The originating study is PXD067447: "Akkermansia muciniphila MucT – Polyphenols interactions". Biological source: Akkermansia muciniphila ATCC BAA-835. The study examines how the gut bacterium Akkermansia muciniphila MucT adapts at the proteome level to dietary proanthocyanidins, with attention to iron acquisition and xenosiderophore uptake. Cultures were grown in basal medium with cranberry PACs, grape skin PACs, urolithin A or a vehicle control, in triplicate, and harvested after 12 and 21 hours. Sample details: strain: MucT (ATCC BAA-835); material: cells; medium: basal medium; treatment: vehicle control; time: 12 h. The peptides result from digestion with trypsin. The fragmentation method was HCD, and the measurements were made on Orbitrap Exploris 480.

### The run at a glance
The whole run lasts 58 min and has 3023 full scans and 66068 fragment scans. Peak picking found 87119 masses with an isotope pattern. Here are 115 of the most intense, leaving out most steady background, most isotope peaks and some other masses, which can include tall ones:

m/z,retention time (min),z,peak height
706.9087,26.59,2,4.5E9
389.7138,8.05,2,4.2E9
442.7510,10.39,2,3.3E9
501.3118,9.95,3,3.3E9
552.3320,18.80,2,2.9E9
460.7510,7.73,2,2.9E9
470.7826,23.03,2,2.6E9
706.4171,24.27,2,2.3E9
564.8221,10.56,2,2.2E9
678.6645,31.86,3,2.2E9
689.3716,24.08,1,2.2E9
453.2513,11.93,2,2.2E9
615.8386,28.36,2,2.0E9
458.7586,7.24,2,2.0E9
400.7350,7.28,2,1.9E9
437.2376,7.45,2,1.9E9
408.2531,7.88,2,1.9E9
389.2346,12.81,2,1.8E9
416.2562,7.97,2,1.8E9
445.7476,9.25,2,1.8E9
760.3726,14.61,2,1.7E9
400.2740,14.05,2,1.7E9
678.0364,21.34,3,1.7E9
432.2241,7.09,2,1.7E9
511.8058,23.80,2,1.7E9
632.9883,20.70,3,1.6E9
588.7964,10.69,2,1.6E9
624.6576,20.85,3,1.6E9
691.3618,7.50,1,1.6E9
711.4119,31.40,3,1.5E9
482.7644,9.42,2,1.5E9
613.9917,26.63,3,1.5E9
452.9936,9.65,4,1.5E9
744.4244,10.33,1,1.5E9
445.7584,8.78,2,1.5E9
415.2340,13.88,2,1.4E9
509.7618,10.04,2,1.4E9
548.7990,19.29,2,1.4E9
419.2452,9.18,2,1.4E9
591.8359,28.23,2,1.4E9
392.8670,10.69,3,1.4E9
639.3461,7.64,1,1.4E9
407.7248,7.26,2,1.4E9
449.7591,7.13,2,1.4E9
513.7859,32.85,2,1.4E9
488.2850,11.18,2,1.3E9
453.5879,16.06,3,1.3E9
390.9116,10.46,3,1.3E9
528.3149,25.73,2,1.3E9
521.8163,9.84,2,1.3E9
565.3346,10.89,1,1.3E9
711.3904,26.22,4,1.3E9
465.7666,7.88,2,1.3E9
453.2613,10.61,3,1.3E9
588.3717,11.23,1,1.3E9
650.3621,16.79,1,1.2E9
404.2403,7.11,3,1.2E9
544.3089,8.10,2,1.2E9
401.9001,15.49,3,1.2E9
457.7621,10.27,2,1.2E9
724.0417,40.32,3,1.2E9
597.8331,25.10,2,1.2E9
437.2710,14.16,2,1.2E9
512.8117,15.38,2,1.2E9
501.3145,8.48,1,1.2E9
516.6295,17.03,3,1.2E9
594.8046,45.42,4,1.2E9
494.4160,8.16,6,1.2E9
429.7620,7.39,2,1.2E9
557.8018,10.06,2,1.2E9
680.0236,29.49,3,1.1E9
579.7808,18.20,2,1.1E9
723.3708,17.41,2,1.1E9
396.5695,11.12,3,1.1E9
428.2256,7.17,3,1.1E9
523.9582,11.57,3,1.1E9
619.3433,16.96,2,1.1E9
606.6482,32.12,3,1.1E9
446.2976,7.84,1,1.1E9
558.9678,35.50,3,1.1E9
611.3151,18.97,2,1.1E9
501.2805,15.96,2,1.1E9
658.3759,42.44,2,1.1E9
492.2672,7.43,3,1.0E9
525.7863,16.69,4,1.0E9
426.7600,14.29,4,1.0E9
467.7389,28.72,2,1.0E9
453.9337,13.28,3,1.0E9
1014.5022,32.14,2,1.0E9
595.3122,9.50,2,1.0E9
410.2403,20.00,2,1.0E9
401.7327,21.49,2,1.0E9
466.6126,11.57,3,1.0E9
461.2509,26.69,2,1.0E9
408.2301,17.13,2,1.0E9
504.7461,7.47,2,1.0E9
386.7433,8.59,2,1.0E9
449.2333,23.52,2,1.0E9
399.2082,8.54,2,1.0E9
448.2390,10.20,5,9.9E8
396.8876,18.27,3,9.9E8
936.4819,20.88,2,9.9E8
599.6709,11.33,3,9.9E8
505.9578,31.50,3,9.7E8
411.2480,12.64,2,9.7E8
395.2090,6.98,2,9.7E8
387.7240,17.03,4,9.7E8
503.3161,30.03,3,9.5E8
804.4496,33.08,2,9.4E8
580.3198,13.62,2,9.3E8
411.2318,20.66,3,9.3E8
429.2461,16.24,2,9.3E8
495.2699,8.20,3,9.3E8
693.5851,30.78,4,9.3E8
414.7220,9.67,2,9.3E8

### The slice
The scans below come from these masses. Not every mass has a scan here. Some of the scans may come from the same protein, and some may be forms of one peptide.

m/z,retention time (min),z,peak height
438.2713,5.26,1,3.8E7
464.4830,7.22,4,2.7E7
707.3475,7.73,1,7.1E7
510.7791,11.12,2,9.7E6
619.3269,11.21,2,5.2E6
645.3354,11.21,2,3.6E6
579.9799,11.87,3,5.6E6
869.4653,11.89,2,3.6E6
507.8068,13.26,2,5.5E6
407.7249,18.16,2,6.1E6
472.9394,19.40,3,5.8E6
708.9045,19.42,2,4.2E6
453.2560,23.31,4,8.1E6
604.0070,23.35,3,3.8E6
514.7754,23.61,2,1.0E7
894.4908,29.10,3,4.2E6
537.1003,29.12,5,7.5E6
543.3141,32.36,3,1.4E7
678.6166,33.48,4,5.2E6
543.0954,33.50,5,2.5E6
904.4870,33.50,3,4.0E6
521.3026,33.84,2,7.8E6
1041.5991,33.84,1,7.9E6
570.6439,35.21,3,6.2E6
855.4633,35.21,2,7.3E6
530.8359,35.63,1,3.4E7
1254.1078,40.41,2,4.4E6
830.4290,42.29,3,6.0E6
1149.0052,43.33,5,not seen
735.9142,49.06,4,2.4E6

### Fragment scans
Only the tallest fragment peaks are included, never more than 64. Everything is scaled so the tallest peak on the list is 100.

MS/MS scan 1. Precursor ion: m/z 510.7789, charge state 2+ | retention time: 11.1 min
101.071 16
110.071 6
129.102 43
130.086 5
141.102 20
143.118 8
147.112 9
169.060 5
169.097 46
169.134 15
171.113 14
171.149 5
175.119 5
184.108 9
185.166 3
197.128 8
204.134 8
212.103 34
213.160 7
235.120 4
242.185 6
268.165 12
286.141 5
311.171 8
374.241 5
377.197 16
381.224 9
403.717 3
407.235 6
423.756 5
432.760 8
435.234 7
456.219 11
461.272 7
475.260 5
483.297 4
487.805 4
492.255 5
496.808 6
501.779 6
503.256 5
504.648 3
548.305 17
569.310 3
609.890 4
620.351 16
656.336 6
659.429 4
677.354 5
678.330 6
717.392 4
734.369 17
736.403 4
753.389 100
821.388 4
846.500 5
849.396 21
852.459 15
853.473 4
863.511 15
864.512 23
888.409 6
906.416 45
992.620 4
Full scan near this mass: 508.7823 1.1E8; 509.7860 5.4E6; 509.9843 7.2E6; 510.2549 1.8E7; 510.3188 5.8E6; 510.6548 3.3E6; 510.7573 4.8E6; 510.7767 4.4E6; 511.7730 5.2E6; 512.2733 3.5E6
Interpreted peaks: 110.071 is immonium H, 141.102 is a2, 169.097 is b2, 268.165 is b3, 377.197 is y7++, 435.234 is internal PSLH, 456.219 is y4, 475.260 is y9++, 492.255 is internal PSLHG, 569.310 is y5, 620.351 is internal PSLHGK, 656.336 is y6, 753.389 is y7, 852.459 is y8
What it could be: {"APVPSLHGKD": 0.99}

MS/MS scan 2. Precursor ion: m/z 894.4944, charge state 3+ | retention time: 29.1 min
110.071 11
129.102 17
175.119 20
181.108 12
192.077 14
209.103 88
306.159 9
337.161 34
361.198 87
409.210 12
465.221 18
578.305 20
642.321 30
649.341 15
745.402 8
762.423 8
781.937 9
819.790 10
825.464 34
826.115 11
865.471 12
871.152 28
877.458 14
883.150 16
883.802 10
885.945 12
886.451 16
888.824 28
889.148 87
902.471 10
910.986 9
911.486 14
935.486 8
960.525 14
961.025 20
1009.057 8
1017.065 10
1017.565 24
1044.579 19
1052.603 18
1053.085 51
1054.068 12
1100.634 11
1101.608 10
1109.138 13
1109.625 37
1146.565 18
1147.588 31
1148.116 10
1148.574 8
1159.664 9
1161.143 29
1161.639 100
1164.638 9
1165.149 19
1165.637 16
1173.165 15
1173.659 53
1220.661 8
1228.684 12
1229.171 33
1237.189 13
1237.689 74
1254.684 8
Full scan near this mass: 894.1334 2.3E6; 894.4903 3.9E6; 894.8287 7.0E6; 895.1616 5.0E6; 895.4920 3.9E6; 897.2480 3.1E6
Interpreted peaks: 110.071 is immonium H, 175.119 is y1, 181.108 is a2, 209.103 is b2, 337.161 is b3, 361.198 is y2, 465.221 is b4, 578.305 is b5, 649.341 is b6, 745.402 is b7-NH3, 762.423 is b7, 888.824 is prec-NH3+++, 902.471 is y15-NH3++, 910.986 is y15++, 911.486 is y15++ isotope, 960.525 is y16++, 961.025 is y16++ isotope, 1017.065 is y17++, 1052.603 is y18++, 1109.138 is y19++, 1161.143 is b21++, 1164.638 is y20-NH3++, 1165.149 is y20-NH3++ isotope, 1173.165 is y20++, 1237.189 is y21++
What it could be: {"AHQQLALVRMPQGRPARIPAEWR": 0.80, "AHQQLALVQMPQGRPVRIPAEWR": 0.10}

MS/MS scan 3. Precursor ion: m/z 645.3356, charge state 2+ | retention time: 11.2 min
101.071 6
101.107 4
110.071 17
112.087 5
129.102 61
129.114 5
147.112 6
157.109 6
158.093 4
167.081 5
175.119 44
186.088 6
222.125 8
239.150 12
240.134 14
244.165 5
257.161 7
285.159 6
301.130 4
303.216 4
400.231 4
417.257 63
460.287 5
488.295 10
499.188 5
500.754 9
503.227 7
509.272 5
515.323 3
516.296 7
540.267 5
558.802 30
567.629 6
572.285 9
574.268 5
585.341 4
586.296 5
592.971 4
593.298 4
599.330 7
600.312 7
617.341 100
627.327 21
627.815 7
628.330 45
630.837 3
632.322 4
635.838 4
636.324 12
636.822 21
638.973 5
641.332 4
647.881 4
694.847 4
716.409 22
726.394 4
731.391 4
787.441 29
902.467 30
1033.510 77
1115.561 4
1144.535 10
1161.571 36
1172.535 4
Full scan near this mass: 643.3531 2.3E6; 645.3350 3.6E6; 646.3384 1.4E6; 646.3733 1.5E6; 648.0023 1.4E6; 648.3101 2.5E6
Interpreted peaks: 101.071 is immonium Q, 101.107 is a1, 112.087 is immonium R-NH3, 129.114 is immonium R, 157.109 is y1-H2O, 158.093 is y1-NH3, 175.119 is y1, 186.088 is internal GQ, 239.150 is b2-H2O, 240.134 is b2-NH3, 257.161 is b2, 460.287 is y4, 503.227 is b4, 572.285 is y11-H2O++, 574.268 is b5, 636.324 is prec-H2O++, 636.822 is prec-NH3++, 716.409 is y7, 787.441 is y8, 902.467 is y9, 1033.510 is y10, 1115.561 is b11, 1144.535 is y11-NH3, 1161.571 is y11
What it could be: {"KQMDAAGQALTR": 0.99}

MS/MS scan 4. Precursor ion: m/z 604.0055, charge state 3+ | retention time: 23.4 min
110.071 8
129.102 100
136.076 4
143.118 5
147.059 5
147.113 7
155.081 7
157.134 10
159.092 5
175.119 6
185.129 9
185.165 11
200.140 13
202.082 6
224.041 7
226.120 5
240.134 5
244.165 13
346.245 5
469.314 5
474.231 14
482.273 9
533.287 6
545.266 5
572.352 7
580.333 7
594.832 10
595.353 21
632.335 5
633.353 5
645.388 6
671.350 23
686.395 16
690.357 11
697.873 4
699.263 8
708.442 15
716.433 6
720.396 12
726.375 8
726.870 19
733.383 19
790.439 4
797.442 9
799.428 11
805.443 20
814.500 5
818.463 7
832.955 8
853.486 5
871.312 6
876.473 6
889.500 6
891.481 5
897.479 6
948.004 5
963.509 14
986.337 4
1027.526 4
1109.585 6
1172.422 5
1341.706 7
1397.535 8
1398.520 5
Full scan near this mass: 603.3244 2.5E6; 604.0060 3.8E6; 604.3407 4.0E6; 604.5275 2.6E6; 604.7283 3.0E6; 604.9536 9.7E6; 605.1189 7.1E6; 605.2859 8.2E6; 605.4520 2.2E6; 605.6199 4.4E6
Interpreted peaks: 159.092 is immonium W, 175.119 is y1, 185.165 is a2, 469.314 is b4, 533.287 is y13+++, 572.352 is y5, 671.350 is y11++, 686.395 is y6, 726.375 is y12-H2O++, 726.870 is y12-NH3++, 799.428 is y13++
What it could be: {"VLKQPDEWKNGINIR": 0.90}

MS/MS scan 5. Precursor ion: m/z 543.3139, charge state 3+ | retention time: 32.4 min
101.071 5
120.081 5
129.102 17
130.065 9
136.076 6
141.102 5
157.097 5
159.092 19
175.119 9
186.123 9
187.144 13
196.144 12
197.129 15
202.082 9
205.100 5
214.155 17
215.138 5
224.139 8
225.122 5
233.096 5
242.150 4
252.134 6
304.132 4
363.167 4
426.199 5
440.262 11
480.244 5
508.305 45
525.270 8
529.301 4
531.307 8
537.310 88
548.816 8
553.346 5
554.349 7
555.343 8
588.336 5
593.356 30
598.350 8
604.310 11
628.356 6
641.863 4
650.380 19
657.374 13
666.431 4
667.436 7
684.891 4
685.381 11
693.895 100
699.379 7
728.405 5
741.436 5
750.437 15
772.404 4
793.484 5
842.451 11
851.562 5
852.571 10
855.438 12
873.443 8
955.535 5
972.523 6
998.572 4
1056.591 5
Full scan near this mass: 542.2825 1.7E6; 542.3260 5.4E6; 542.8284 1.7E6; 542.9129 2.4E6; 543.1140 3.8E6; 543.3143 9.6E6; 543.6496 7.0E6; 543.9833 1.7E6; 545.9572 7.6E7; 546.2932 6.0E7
Interpreted peaks: 101.071 is a1, 175.119 is y1, 202.082 is internal SN, 214.155 is a2, 224.139 is b2-H2O, 225.122 is b2-NH3, 242.150 is b2, 426.199 is b4-NH3, 508.305 is y9++, 525.270 is b5-NH3, 537.310 is prec-H2O+++, 593.356 is y11++, 628.356 is y5-NH3, 641.863 is y12-NH3++, 650.380 is y12++, 684.891 is y13-H2O++, 685.381 is y13-NH3++, 693.895 is y13++, 741.436 is y6-NH3, 750.437 is y14++, 998.572 is y9-NH3
What it could be: {"QLSNVAGSLLNLSRR": 0.90}
Likely co-fragmented peptide: GKITSTLTLKNPTLWTLNAPHLYK/5 at m/z 542.91, with 186.123 is b2, 588.336 is b6, 657.374 is y5, 728.405 is y6, 842.451 is y7, 955.535 is y8, 1056.591 is y9

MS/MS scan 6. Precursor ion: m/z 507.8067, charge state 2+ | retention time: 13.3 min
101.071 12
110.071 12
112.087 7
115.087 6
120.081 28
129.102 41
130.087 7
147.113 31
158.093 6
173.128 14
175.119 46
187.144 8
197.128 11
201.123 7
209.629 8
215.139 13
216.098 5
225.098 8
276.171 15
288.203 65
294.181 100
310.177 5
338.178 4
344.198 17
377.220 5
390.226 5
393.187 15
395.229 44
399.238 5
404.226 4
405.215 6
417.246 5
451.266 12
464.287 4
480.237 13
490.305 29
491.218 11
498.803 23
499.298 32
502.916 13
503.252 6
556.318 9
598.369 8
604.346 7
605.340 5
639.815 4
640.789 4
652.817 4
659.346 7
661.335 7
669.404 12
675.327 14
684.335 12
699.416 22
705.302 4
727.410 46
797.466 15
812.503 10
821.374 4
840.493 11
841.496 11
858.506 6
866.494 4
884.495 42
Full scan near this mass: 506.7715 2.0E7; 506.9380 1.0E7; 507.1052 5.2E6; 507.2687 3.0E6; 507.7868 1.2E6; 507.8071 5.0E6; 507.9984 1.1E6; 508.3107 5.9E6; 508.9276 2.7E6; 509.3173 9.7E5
Interpreted peaks: 101.071 is immonium Q, 112.087 is immonium R-NH3, 158.093 is y1-NH3, 173.128 is a2, 175.119 is y1, 201.123 is b2, 288.203 is y2, 399.238 is y3-H2O, 417.246 is y3, 451.266 is y7++, 498.803 is prec-H2O++, 499.298 is prec-NH3++, 556.318 is y4-NH3, 598.369 is b5, 669.404 is y5-NH3, 699.416 is a6, 727.410 is b6, 797.466 is y6-NH3, 812.503 is a7, 840.493 is b7, 841.496 is b7 isotope, 884.495 is y7-NH3
What it could be: {"ISQLREIR": 0.99}

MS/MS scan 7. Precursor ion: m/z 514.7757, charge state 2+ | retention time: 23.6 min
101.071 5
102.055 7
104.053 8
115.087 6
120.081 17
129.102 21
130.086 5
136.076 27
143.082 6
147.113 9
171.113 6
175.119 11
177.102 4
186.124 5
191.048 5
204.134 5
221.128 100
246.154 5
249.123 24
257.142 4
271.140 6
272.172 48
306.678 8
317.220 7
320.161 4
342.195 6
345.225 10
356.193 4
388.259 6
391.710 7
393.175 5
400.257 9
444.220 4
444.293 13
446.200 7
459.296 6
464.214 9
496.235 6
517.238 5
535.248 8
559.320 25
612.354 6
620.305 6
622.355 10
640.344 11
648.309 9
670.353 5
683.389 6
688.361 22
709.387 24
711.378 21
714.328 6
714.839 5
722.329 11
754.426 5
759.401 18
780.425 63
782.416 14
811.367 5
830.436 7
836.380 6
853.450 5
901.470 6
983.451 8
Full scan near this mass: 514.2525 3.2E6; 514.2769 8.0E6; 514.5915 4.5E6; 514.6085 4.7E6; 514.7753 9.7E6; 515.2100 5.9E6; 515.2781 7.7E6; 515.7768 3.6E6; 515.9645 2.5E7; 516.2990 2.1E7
Interpreted peaks: 120.081 is immonium F, 129.102 is y1-H2O, 130.086 is y1-NH3, 136.076 is immonium Y, 147.113 is y1, 221.128 is a2, 249.123 is b2, 317.220 is y3, 320.161 is b3, 388.259 is y4, 393.175 is internal ASYA, 459.296 is y5, 622.355 is y6, 709.387 is y7, 780.425 is y8
What it could be: {"TFASYAAAVK": 0.99}

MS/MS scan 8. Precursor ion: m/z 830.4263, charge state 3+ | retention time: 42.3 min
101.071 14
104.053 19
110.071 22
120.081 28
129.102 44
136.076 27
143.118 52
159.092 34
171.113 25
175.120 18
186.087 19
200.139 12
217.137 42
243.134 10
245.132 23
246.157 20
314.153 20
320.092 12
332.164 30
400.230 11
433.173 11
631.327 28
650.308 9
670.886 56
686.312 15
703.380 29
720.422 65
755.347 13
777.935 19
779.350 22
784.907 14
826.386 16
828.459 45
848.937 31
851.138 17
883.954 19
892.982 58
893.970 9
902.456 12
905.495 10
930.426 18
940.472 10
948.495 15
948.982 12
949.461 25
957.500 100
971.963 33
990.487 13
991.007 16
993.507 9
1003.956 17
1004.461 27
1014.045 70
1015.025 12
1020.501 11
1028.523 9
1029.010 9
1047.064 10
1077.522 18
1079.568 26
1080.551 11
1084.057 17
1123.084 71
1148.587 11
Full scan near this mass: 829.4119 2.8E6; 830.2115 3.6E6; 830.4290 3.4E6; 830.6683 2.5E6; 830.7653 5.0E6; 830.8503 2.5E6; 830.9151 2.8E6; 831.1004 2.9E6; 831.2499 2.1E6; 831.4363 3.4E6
Interpreted peaks: 101.071 is immonium Q, 104.053 is immonium M, 143.118 is internal GL-CO, 171.113 is internal GL, 175.120 is y1, 217.137 is a2, 243.134 is internal LE, 245.132 is b2, 314.153 is b3-H2O, 332.164 is b3, 670.886 is y12++, 720.422 is y13++, 777.935 is y14++, 828.459 is y15++, 892.982 is y16++, 948.495 is y17-H2O++, 948.982 is y17-NH3++, 957.500 is y17++, 1014.045 is y18++, 1079.568 is y19++, 1123.084 is y20++
What it could be: {"MLSMLEETDVPGLGTQLRELTR": 0.90}
Likely co-fragmented peptide: KTLNPRDPESAPVYQLETAMGAGIECFPGAR/4 at m/z 830.41, with 246.157 is y2, 400.230 is y4, 650.308 is y6, 779.350 is y7, 949.461 is y9, 1020.501 is y10, 1077.522 is y11

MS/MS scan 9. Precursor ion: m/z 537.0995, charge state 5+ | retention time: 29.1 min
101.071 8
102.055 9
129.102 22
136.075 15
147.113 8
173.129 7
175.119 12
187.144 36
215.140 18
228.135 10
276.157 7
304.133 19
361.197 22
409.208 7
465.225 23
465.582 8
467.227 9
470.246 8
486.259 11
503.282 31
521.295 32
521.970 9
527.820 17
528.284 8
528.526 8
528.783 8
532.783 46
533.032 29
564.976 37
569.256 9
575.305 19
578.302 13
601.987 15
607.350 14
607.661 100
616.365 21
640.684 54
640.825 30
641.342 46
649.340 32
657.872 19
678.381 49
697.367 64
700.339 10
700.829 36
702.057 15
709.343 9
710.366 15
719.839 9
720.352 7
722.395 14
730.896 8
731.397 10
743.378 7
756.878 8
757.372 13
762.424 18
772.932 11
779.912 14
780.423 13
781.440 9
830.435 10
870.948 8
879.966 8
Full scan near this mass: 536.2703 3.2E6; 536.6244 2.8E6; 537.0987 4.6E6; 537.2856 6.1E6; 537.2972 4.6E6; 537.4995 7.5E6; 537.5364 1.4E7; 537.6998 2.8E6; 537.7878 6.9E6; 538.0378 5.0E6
Interpreted peaks: 101.071 is immonium Q, 102.055 is immonium E, 175.119 is y1, 361.197 is y2, 465.225 is b4, 521.295 is y13+++, 564.976 is y14+++, 578.302 is b5, 607.661 is y15+++, 640.684 is y16+++, 649.340 is b6, 678.381 is y17+++, 702.057 is y18+++, 762.424 is b7, 772.932 is y13-NH3++, 779.912 is b14++, 781.440 is y13++
What it could be: {"AHQQLALVQMPQGRPVRIPAEWR": 0.50, "AHQQLALVRMPQGRPARIPAEWR": 0.40}

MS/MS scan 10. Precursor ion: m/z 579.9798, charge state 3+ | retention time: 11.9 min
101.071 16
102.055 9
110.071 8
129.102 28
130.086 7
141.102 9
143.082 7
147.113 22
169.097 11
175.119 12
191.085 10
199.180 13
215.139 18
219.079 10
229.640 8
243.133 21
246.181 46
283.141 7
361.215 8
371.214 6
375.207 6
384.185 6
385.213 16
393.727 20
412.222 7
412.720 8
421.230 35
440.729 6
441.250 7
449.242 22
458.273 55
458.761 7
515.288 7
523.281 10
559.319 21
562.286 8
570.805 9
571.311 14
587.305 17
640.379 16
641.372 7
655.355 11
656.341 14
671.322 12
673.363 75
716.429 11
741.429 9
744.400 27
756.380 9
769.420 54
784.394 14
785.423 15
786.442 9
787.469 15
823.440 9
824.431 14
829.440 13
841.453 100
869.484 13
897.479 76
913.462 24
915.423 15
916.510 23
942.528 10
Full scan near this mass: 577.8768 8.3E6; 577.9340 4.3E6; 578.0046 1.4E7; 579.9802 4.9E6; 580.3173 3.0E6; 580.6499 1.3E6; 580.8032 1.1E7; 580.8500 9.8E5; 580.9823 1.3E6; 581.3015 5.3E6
Interpreted peaks: 101.071 is immonium Q, 102.055 is immonium E, 141.102 is internal PA-CO, 169.097 is internal PA, 175.119 is y1, 199.180 is a2, 229.640 is y4++, 283.141 is internal PAN, 384.185 is internal PANT, 385.213 is b6++, 412.222 is y8-H2O++, 412.720 is y8-NH3++, 421.230 is y8++, 440.729 is b7-NH3++, 441.250 is y4-NH3, 449.242 is b7++, 458.273 is y4, 559.319 is y5, 640.379 is b5, 655.355 is y6-H2O, 656.341 is y6-NH3, 673.363 is y6, 741.429 is a6, 744.400 is y7, 756.380 is y13++, 769.420 is b6, 823.440 is y8-H2O, 824.431 is y8-NH3, 841.453 is y8, 869.484 is a7, 897.479 is b7
What it could be: {"ILREQEQPANTPVSR": 0.99}
Likely co-fragmented peptide: LEEAGAKVDVK/2 at m/z 579.82, with 147.113 is y1, 243.133 is b2, 246.181 is y2, 716.429 is y7, 787.469 is y8, 913.462 is b9, 916.510 is y9

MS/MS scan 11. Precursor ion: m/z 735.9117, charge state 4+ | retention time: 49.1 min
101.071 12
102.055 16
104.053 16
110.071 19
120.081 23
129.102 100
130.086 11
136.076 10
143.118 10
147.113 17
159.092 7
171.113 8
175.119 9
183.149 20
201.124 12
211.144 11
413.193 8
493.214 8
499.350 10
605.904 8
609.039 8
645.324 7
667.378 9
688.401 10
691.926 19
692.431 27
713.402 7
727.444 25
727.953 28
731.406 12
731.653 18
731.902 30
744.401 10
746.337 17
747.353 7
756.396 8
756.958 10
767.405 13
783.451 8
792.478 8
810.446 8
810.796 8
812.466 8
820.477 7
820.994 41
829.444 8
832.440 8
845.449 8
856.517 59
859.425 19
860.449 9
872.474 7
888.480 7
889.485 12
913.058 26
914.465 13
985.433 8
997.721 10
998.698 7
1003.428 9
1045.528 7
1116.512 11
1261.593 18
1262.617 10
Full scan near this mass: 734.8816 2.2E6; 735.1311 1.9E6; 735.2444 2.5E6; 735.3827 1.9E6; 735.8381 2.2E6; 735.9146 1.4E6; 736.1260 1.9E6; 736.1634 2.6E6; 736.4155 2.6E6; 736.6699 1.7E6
Interpreted peaks: 101.071 is a1, 104.053 is immonium M, 110.071 is immonium H, 120.081 is immonium F, 129.102 is y1-H2O, 130.086 is y1-NH3, 147.113 is y1, 413.193 is b3, 493.214 is b9-H2O++, 609.039 is y18+++, 731.406 is prec-H2O++++, 731.653 is prec-NH3++++, 731.902 is prec-NH3++++ isotope, 756.958 is y14++, 792.478 is y15++, 810.446 is y24+++, 820.994 is y16++, 856.517 is y17++, 913.058 is y18++, 1003.428 is b9, 1116.512 is b10
What it could be: {"QFHVTGMDSLLAGAIATRADAIRTALLK": 0.90}

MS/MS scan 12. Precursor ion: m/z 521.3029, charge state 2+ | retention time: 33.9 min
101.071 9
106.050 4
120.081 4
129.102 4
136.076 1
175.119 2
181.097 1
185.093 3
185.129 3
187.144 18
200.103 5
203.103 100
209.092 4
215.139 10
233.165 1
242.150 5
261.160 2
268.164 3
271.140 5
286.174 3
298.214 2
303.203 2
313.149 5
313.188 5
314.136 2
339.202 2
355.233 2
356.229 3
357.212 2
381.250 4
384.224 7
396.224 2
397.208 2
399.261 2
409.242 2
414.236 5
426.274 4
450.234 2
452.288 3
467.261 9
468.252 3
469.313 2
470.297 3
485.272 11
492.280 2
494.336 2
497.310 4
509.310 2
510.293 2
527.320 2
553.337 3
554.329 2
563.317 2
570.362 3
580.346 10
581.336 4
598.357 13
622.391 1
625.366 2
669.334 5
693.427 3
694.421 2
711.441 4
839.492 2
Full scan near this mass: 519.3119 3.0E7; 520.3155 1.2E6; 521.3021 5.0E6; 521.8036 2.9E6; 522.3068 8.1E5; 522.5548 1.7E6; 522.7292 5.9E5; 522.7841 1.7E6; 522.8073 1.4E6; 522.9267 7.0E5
Interpreted peaks: 101.071 is immonium Q, 106.050 is y1, 185.093 is y2-H2O, 185.129 is internal LA, 187.144 is a2, 200.103 is internal AQ, 203.103 is y2, 215.139 is b2, 242.150 is internal LQ, 268.164 is b3-H2O, 271.140 is internal AQA, 286.174 is b3, 298.214 is internal ALL, 313.149 is y3-H2O, 313.188 is internal LAQ, 314.136 is y3-NH3, 339.202 is internal LQP, 355.233 is internal LLQ, 384.224 is internal LAQA, 396.224 is b4-H2O, 397.208 is b4-NH3, 414.236 is b4, 426.274 is internal QALL, 452.288 is internal LLQP, 467.261 is b5-H2O, 485.272 is b5, 570.362 is a6, 580.346 is b6-H2O, 598.357 is b6, 693.427 is b7-H2O, 694.421 is b7-NH3, 711.441 is b7, 839.492 is b8
What it could be: {"TLAQALLQPS": 0.99}

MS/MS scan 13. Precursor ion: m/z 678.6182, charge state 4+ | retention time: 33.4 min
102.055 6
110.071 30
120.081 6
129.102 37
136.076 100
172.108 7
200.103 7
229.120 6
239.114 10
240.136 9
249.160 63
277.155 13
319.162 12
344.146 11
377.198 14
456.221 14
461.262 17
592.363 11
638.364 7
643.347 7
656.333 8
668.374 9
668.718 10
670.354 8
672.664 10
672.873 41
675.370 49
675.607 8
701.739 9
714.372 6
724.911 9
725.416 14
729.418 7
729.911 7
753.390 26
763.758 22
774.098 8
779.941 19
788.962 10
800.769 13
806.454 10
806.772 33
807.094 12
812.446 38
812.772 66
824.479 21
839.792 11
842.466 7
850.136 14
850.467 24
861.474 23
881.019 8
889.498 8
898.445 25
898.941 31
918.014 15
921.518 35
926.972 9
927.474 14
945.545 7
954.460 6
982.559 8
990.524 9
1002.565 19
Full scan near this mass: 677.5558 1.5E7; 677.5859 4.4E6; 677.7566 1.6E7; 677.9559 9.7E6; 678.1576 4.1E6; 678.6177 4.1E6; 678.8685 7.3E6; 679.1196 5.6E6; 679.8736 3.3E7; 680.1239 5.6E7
Compared with scan 1, this peptide measures about 1690.90 Da heavier. Shared peaks include that scan's y4, y6, y7 and y7++.
Interpreted peaks: 102.055 is immonium E, 110.071 is immonium H, 136.076 is immonium Y, 249.160 is a2, 277.155 is b2, 319.162 is y3, 344.146 is internal LDD, 377.198 is y7++, 456.221 is y4, 656.333 is y6, 672.873 is y13++, 729.418 is y14++, 753.390 is y7, 774.098 is y21+++, 779.941 is y15++, 812.446 is y22+++, 850.136 is y23+++, 850.467 is y23+++ isotope, 861.474 is y16++, 918.014 is y17++, 990.524 is b8
What it could be: {"YLDDIEKLYTLPARAPVPSLHGKD": 0.99}

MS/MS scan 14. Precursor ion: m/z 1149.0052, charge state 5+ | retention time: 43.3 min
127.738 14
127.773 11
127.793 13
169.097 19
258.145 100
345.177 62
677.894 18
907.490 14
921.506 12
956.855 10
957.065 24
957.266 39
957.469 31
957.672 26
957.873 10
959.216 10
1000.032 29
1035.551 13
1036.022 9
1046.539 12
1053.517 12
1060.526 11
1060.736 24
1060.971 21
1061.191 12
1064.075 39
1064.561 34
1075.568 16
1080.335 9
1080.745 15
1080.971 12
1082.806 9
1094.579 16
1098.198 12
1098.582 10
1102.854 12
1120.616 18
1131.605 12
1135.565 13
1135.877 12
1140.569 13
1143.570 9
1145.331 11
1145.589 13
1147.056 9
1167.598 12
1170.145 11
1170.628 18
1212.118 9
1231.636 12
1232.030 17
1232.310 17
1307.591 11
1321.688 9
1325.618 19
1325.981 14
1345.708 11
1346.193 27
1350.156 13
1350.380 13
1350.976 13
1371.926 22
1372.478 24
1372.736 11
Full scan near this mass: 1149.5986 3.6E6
Interpreted peaks: no assignments
What it could be: no reliable match

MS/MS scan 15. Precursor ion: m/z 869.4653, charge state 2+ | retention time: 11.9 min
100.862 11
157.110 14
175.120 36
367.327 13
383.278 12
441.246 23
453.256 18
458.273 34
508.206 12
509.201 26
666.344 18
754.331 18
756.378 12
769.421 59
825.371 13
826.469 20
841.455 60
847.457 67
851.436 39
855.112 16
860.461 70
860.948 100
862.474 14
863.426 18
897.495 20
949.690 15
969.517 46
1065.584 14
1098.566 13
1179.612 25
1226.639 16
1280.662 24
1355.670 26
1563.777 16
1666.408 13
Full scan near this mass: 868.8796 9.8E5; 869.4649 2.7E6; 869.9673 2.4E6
The same neutral mass as scan 10, at another charge and at about the same time. Recurring here: that scan's b6, b7, y1, y4, y8 and y13++.
Interpreted peaks: 157.110 is y1-H2O, 175.120 is y1, 383.278 is b3, 441.246 is y4-NH3, 458.273 is y4, 756.378 is y13++, 769.421 is b6, 841.455 is y8, 860.461 is prec-H2O++, 860.948 is prec-NH3++, 897.495 is b7, 969.517 is y9, 1065.584 is b9, 1098.566 is y10, 1179.612 is b10, 1280.662 is b11, 1355.670 is y12
What it could be: {"ILREQEQPANTPVSR": 0.99}

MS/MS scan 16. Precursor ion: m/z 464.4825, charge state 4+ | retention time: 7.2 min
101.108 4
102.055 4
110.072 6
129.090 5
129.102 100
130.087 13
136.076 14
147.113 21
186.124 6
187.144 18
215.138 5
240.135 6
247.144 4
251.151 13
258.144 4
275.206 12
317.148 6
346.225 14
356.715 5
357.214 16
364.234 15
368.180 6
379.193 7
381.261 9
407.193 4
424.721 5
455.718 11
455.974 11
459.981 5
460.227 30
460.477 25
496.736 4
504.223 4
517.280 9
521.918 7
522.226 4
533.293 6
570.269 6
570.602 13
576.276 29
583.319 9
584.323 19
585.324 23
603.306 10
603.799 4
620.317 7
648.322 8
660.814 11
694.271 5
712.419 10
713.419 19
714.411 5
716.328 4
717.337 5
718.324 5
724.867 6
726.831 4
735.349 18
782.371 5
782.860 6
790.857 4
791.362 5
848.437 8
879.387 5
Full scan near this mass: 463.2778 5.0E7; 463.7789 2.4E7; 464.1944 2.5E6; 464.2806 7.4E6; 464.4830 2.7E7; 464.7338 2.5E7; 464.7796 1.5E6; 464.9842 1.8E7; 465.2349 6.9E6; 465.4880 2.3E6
Interpreted peaks: no assignments
What it could be: unknown

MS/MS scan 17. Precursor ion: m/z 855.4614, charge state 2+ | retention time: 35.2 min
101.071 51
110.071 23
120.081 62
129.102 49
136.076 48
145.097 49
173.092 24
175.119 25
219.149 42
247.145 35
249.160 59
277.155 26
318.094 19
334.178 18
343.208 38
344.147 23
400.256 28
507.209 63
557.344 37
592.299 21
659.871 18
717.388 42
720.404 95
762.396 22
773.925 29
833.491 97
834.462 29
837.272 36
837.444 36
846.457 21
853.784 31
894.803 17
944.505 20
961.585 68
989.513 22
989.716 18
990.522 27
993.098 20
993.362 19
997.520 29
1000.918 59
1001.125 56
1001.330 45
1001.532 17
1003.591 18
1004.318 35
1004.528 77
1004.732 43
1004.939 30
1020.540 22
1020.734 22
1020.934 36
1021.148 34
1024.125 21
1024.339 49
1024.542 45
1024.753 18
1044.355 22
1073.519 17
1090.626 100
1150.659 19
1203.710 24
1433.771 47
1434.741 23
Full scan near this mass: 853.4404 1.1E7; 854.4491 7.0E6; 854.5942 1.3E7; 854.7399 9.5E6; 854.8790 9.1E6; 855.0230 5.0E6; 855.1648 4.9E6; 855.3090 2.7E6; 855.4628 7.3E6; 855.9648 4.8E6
Interpreted peaks: 136.076 is immonium Y, 175.119 is y1, 249.160 is a2, 277.155 is b2, 343.208 is y3, 344.147 is internal LDD, 507.209 is b4, 557.344 is y5, 659.871 is y11++, 717.388 is y12++, 720.404 is y6, 773.925 is y13++, 833.491 is y7, 846.457 is prec-H2O++, 961.585 is y8, 990.522 is b8, 1090.626 is y9, 1203.710 is y10, 1433.771 is y12
What it could be: {"YLDDIEKLYTLPAR": 0.99}
Likely co-fragmented peptide: DDSLEFSFGAKLPVGK/2 at m/z 855.45, with 318.094 is b3, 400.256 is y4, 1003.591 is y10, 1150.659 is y11

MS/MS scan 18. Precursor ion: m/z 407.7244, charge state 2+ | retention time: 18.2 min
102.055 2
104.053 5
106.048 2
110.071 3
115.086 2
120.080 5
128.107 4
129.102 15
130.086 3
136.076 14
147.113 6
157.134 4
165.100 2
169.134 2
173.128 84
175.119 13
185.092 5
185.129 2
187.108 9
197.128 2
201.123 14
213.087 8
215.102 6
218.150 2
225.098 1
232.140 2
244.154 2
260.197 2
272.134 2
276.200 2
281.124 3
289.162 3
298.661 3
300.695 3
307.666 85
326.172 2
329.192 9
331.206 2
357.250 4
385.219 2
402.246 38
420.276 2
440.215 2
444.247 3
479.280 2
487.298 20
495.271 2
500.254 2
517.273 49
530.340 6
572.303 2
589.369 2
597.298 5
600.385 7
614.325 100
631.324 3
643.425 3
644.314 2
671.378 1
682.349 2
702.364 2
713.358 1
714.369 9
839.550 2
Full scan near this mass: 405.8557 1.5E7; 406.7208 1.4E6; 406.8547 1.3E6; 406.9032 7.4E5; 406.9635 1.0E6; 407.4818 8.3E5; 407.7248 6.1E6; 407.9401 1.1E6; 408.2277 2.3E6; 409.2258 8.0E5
Interpreted peaks: 173.128 is a2, 175.119 is y1, 185.092 is internal PD-CO, 201.123 is b2, 213.087 is internal PD, 272.134 is y2-NH3, 289.162 is y2, 298.661 is y5-H2O++, 307.666 is y5++, 326.172 is internal LPD, 385.219 is y3-NH3, 402.246 is y3, 440.215 is internal PDLN, 517.273 is y4, 597.298 is y5-NH3, 614.325 is y5
What it could be: {"SLPDLNR": 0.99}

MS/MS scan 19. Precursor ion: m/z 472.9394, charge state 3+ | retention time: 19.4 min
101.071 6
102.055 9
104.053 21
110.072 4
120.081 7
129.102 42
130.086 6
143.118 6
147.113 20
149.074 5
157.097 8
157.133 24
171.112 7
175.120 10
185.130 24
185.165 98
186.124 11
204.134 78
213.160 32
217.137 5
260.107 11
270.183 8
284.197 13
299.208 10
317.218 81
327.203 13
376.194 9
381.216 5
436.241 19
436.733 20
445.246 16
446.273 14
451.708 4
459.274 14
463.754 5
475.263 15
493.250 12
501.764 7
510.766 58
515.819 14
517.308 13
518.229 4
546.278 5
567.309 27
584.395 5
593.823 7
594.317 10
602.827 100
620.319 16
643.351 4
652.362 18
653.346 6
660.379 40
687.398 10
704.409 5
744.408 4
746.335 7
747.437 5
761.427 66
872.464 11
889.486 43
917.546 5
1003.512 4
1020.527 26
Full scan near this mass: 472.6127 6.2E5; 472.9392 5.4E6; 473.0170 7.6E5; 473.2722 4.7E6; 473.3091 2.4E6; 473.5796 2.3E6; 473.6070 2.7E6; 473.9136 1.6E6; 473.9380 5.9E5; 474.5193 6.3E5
Interpreted peaks: 101.071 is immonium Q, 104.053 is immonium M, 143.118 is internal VA-CO, 157.133 is internal AL-CO, 171.112 is internal VA, 175.120 is y1, 185.130 is internal AL, 185.165 is a2, 186.124 is internal GK, 213.160 is b2, 260.107 is internal MQ, 284.197 is b3, 376.194 is y3, 381.216 is y7++, 436.241 is y8-H2O++, 436.733 is y8-NH3++, 445.246 is y8++, 475.263 is y4, 501.764 is y9-H2O++, 510.766 is y9++, 567.309 is y10++, 593.823 is y11-H2O++, 594.317 is y11-NH3++, 602.827 is y11++, 643.351 is y6-NH3, 652.362 is y12++, 660.379 is y6, 744.408 is y7-NH3, 761.427 is y7, 872.464 is y8-NH3, 889.486 is y8, 1020.527 is y9
What it could be: {"LVALMQTGKVNSR": 0.99}

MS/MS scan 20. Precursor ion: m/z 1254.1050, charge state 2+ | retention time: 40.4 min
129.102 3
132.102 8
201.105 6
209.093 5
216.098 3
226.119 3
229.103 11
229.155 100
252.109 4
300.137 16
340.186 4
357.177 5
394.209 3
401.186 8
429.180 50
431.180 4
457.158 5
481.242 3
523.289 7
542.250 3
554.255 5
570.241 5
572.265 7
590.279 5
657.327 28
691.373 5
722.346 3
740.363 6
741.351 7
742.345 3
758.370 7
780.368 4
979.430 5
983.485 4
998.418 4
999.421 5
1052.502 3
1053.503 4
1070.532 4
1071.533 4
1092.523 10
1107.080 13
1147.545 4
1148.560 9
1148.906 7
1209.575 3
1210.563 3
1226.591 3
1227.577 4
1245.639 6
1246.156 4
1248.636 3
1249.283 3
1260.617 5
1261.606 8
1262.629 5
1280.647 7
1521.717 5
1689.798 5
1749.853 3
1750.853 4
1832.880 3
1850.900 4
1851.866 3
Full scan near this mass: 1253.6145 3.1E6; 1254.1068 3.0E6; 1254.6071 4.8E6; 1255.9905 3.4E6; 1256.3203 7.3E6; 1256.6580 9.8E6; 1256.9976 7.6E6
Interpreted peaks: no assignments
What it could be: none found
Several fragments fit a peptide of similar m/z: STSVNTPAPQSPLPEDDIPMAEPL/2 at m/z 1253.61, with 132.102 is y1, 229.155 is y2, 590.279 is b6, 657.327 is y6, 758.370 is b8, 983.485 is b10, 1280.647 is b13

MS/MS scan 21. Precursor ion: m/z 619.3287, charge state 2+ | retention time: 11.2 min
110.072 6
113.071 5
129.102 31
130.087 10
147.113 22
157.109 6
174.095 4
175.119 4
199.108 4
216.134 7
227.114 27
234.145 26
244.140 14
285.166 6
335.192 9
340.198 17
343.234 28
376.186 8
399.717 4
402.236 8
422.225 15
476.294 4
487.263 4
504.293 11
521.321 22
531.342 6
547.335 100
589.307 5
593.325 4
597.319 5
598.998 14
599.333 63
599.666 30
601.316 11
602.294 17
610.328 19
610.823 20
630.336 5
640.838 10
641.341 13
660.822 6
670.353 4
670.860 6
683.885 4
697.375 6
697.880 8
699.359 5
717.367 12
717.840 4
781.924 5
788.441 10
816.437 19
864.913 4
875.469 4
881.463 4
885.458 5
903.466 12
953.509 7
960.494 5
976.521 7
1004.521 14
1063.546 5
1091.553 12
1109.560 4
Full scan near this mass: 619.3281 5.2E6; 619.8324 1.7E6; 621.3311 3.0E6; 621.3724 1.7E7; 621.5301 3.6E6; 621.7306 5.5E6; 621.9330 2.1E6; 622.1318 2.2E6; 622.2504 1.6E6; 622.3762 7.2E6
Interpreted peaks: 129.102 is y1-H2O, 130.087 is y1-NH3, 147.113 is y1, 216.134 is y2-H2O, 234.145 is y2, 285.166 is b2, 335.192 is y3, 399.717 is b7-H2O++, 422.225 is y4, 610.328 is prec-H2O++, 610.823 is prec-NH3++, 630.336 is b5, 699.359 is b6-H2O, 717.367 is b6, 788.441 is a7, 816.437 is b7, 875.469 is a8, 885.458 is b8-H2O, 903.466 is b8, 976.521 is a9, 1004.521 is b9, 1063.546 is y10-H2O, 1091.553 is b10
What it could be: {"RQPFTSVSTSK": 0.99}

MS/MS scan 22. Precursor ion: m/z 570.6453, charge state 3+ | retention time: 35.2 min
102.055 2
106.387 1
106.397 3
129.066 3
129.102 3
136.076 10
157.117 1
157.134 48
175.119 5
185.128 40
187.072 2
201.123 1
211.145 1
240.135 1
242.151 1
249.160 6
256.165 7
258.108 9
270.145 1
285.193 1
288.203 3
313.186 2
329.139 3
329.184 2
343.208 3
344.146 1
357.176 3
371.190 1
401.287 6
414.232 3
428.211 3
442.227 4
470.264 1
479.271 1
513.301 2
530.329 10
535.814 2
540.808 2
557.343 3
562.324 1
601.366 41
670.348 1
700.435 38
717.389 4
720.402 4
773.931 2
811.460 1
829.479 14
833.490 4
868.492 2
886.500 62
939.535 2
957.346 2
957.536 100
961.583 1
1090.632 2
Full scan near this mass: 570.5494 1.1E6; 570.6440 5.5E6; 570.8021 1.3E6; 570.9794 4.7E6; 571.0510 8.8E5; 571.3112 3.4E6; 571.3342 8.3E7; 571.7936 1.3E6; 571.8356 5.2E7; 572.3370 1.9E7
Same neutral mass as scan 17, at another charge and at about the same time. Recurring here: that scan's y3, y5, y6, y7, y8, y9, y12++ and y13++.
Interpreted peaks: 102.055 is immonium E, 136.076 is immonium Y, 175.119 is y1, 249.160 is a2, 343.208 is y3, 557.343 is y5, 717.389 is y12++, 720.402 is y6, 773.931 is y13++, 833.490 is y7, 961.583 is y8, 1090.632 is y9
What it could be: {"YLDDIEKLYTLPAR": 0.90}
Likely co-fragmented peptide: ALAGEVAELIR/2 at m/z 571.33, with 185.128 is b2, 256.165 is b3, 288.203 is y2, 313.186 is b4, 401.287 is y3, 530.329 is y4, 601.366 is y5, 700.435 is y6, 829.479 is y7, 886.500 is y8, 957.536 is y9

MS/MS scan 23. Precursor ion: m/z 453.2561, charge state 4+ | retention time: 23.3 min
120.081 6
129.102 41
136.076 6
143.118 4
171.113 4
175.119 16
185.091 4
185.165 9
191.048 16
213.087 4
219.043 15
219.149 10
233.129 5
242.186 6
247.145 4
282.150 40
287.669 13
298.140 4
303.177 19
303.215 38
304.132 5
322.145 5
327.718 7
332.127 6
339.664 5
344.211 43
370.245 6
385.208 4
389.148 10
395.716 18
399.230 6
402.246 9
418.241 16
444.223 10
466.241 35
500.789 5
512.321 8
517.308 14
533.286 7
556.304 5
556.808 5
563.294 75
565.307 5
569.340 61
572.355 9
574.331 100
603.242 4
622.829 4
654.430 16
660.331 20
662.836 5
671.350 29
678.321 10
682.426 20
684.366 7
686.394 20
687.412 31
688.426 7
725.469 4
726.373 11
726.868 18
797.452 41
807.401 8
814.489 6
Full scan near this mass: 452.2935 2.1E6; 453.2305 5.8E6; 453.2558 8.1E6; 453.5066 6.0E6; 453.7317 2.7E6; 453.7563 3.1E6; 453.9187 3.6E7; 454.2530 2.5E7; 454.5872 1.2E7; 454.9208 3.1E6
Same neutral mass as scan 4, at another charge and at about the same time. Recurring here: scan 4's y1, y5, y6, y11++ and y13+++.
Interpreted peaks: 175.119 is y1, 185.165 is a2, 370.245 is internal LKQ, 402.246 is y3, 444.223 is internal EWK, 500.789 is y8++, 533.286 is y13+++, 556.304 is y9-H2O++, 556.808 is y9-H2O++ isotope, 565.307 is y9++, 572.355 is y5, 622.829 is y10++, 662.836 is y11-NH3++, 671.350 is y11++, 686.394 is y6, 726.373 is y12-H2O++, 726.868 is y12-NH3++, 814.489 is y7
What it could be: {"VLKQPDEWKNGINIR": 0.99}
Likely co-fragmented peptide: IRELGIDPYGAR/3 at m/z 453.92, with 303.177 is y3, 466.241 is y4, 512.321 is b4, 563.294 is y5, 569.340 is b5, 678.321 is y6, 682.426 is b6, 797.452 is b7

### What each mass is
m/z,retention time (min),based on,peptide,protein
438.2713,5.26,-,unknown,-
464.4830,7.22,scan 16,unknown,-
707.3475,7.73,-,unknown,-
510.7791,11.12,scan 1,APVPSLHGKD,Uncharacterized protein (B2UNP2)
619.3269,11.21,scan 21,RQPFTSVSTSK,Uncharacterized protein (B2UNP2)
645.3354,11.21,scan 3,KQMDAAGQALTR,DNA repair protein RecN (B2UQH5)
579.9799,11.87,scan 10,ILREQEQPANTPVSR,Uncharacterized protein (B2UNP2)
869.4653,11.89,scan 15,ILREQEQPANTPVSR,Uncharacterized protein (B2UNP2)
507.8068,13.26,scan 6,ISQLREIR,Uncharacterized protein (B2UNP2)
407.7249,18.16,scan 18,SLPDLNR,Uncharacterized protein (B2UNP2)
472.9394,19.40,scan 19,LVALMQTGKVNSR,Uncharacterized protein (B2UNP2)
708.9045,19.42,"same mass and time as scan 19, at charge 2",LVALMQTGKVNSR,Uncharacterized protein (B2UNP2)
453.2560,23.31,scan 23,VLKQPDEWKNGINIR,Uncharacterized protein (B2UNP2)
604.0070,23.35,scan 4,VLKQPDEWKNGINIR,Uncharacterized protein (B2UNP2)
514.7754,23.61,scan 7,TFASYAAAVK,Uncharacterized protein (B2UNP2)
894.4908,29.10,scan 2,AHQQLALVRMPQGRPARIPAEWR (uncertain),-
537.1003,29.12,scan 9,AHQQLALVQMPQGRPVRIPAEWR (uncertain),"Thioesterase superfamily protein (B2UPC8), if the peptide is right"
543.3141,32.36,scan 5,QLSNVAGSLLNLSRR,Uncharacterized protein (B2UNP2)
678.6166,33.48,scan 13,YLDDIEKLYTLPARAPVPSLHGKD,Uncharacterized protein (B2UNP2)
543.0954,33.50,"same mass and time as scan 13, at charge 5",YLDDIEKLYTLPARAPVPSLHGKD,Uncharacterized protein (B2UNP2)
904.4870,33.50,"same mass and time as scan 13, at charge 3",YLDDIEKLYTLPARAPVPSLHGKD,Uncharacterized protein (B2UNP2)
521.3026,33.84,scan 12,TLAQALLQPS,DNA repair protein RecN (B2UQH5)
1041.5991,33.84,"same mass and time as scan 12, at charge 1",TLAQALLQPS,DNA repair protein RecN (B2UQH5)
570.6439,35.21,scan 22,YLDDIEKLYTLPAR,Uncharacterized protein (B2UNP2)
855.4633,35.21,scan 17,YLDDIEKLYTLPAR,Uncharacterized protein (B2UNP2)
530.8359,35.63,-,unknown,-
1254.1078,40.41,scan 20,unknown,-
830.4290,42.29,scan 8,MLSMLEETDVPGLGTQLRELTR,DNA repair protein RecN (B2UQH5)
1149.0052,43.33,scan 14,unknown,-
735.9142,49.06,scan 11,QFHVTGMDSLLAGAIATRADAIRTALLK,Uncharacterized protein (B2UNP2)

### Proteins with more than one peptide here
- Scans 1, 4, 5, 6, 7, 10, 11, 13, 15, 17, 18, 19, 21, 22 and 23: 12 peptides of Uncharacterized protein (Amuc_1945, B2UNP2). These scans cover residues 90-143, 381-402, 417-429, 435-442 and 470-518 of its 518 residues.
- Scans 3, 8 and 12: 3 peptides of DNA repair protein RecN (Amuc_0877, B2UQH5). These scans cover residues 231-252, 356-367 and 543-552 of its 552 residues.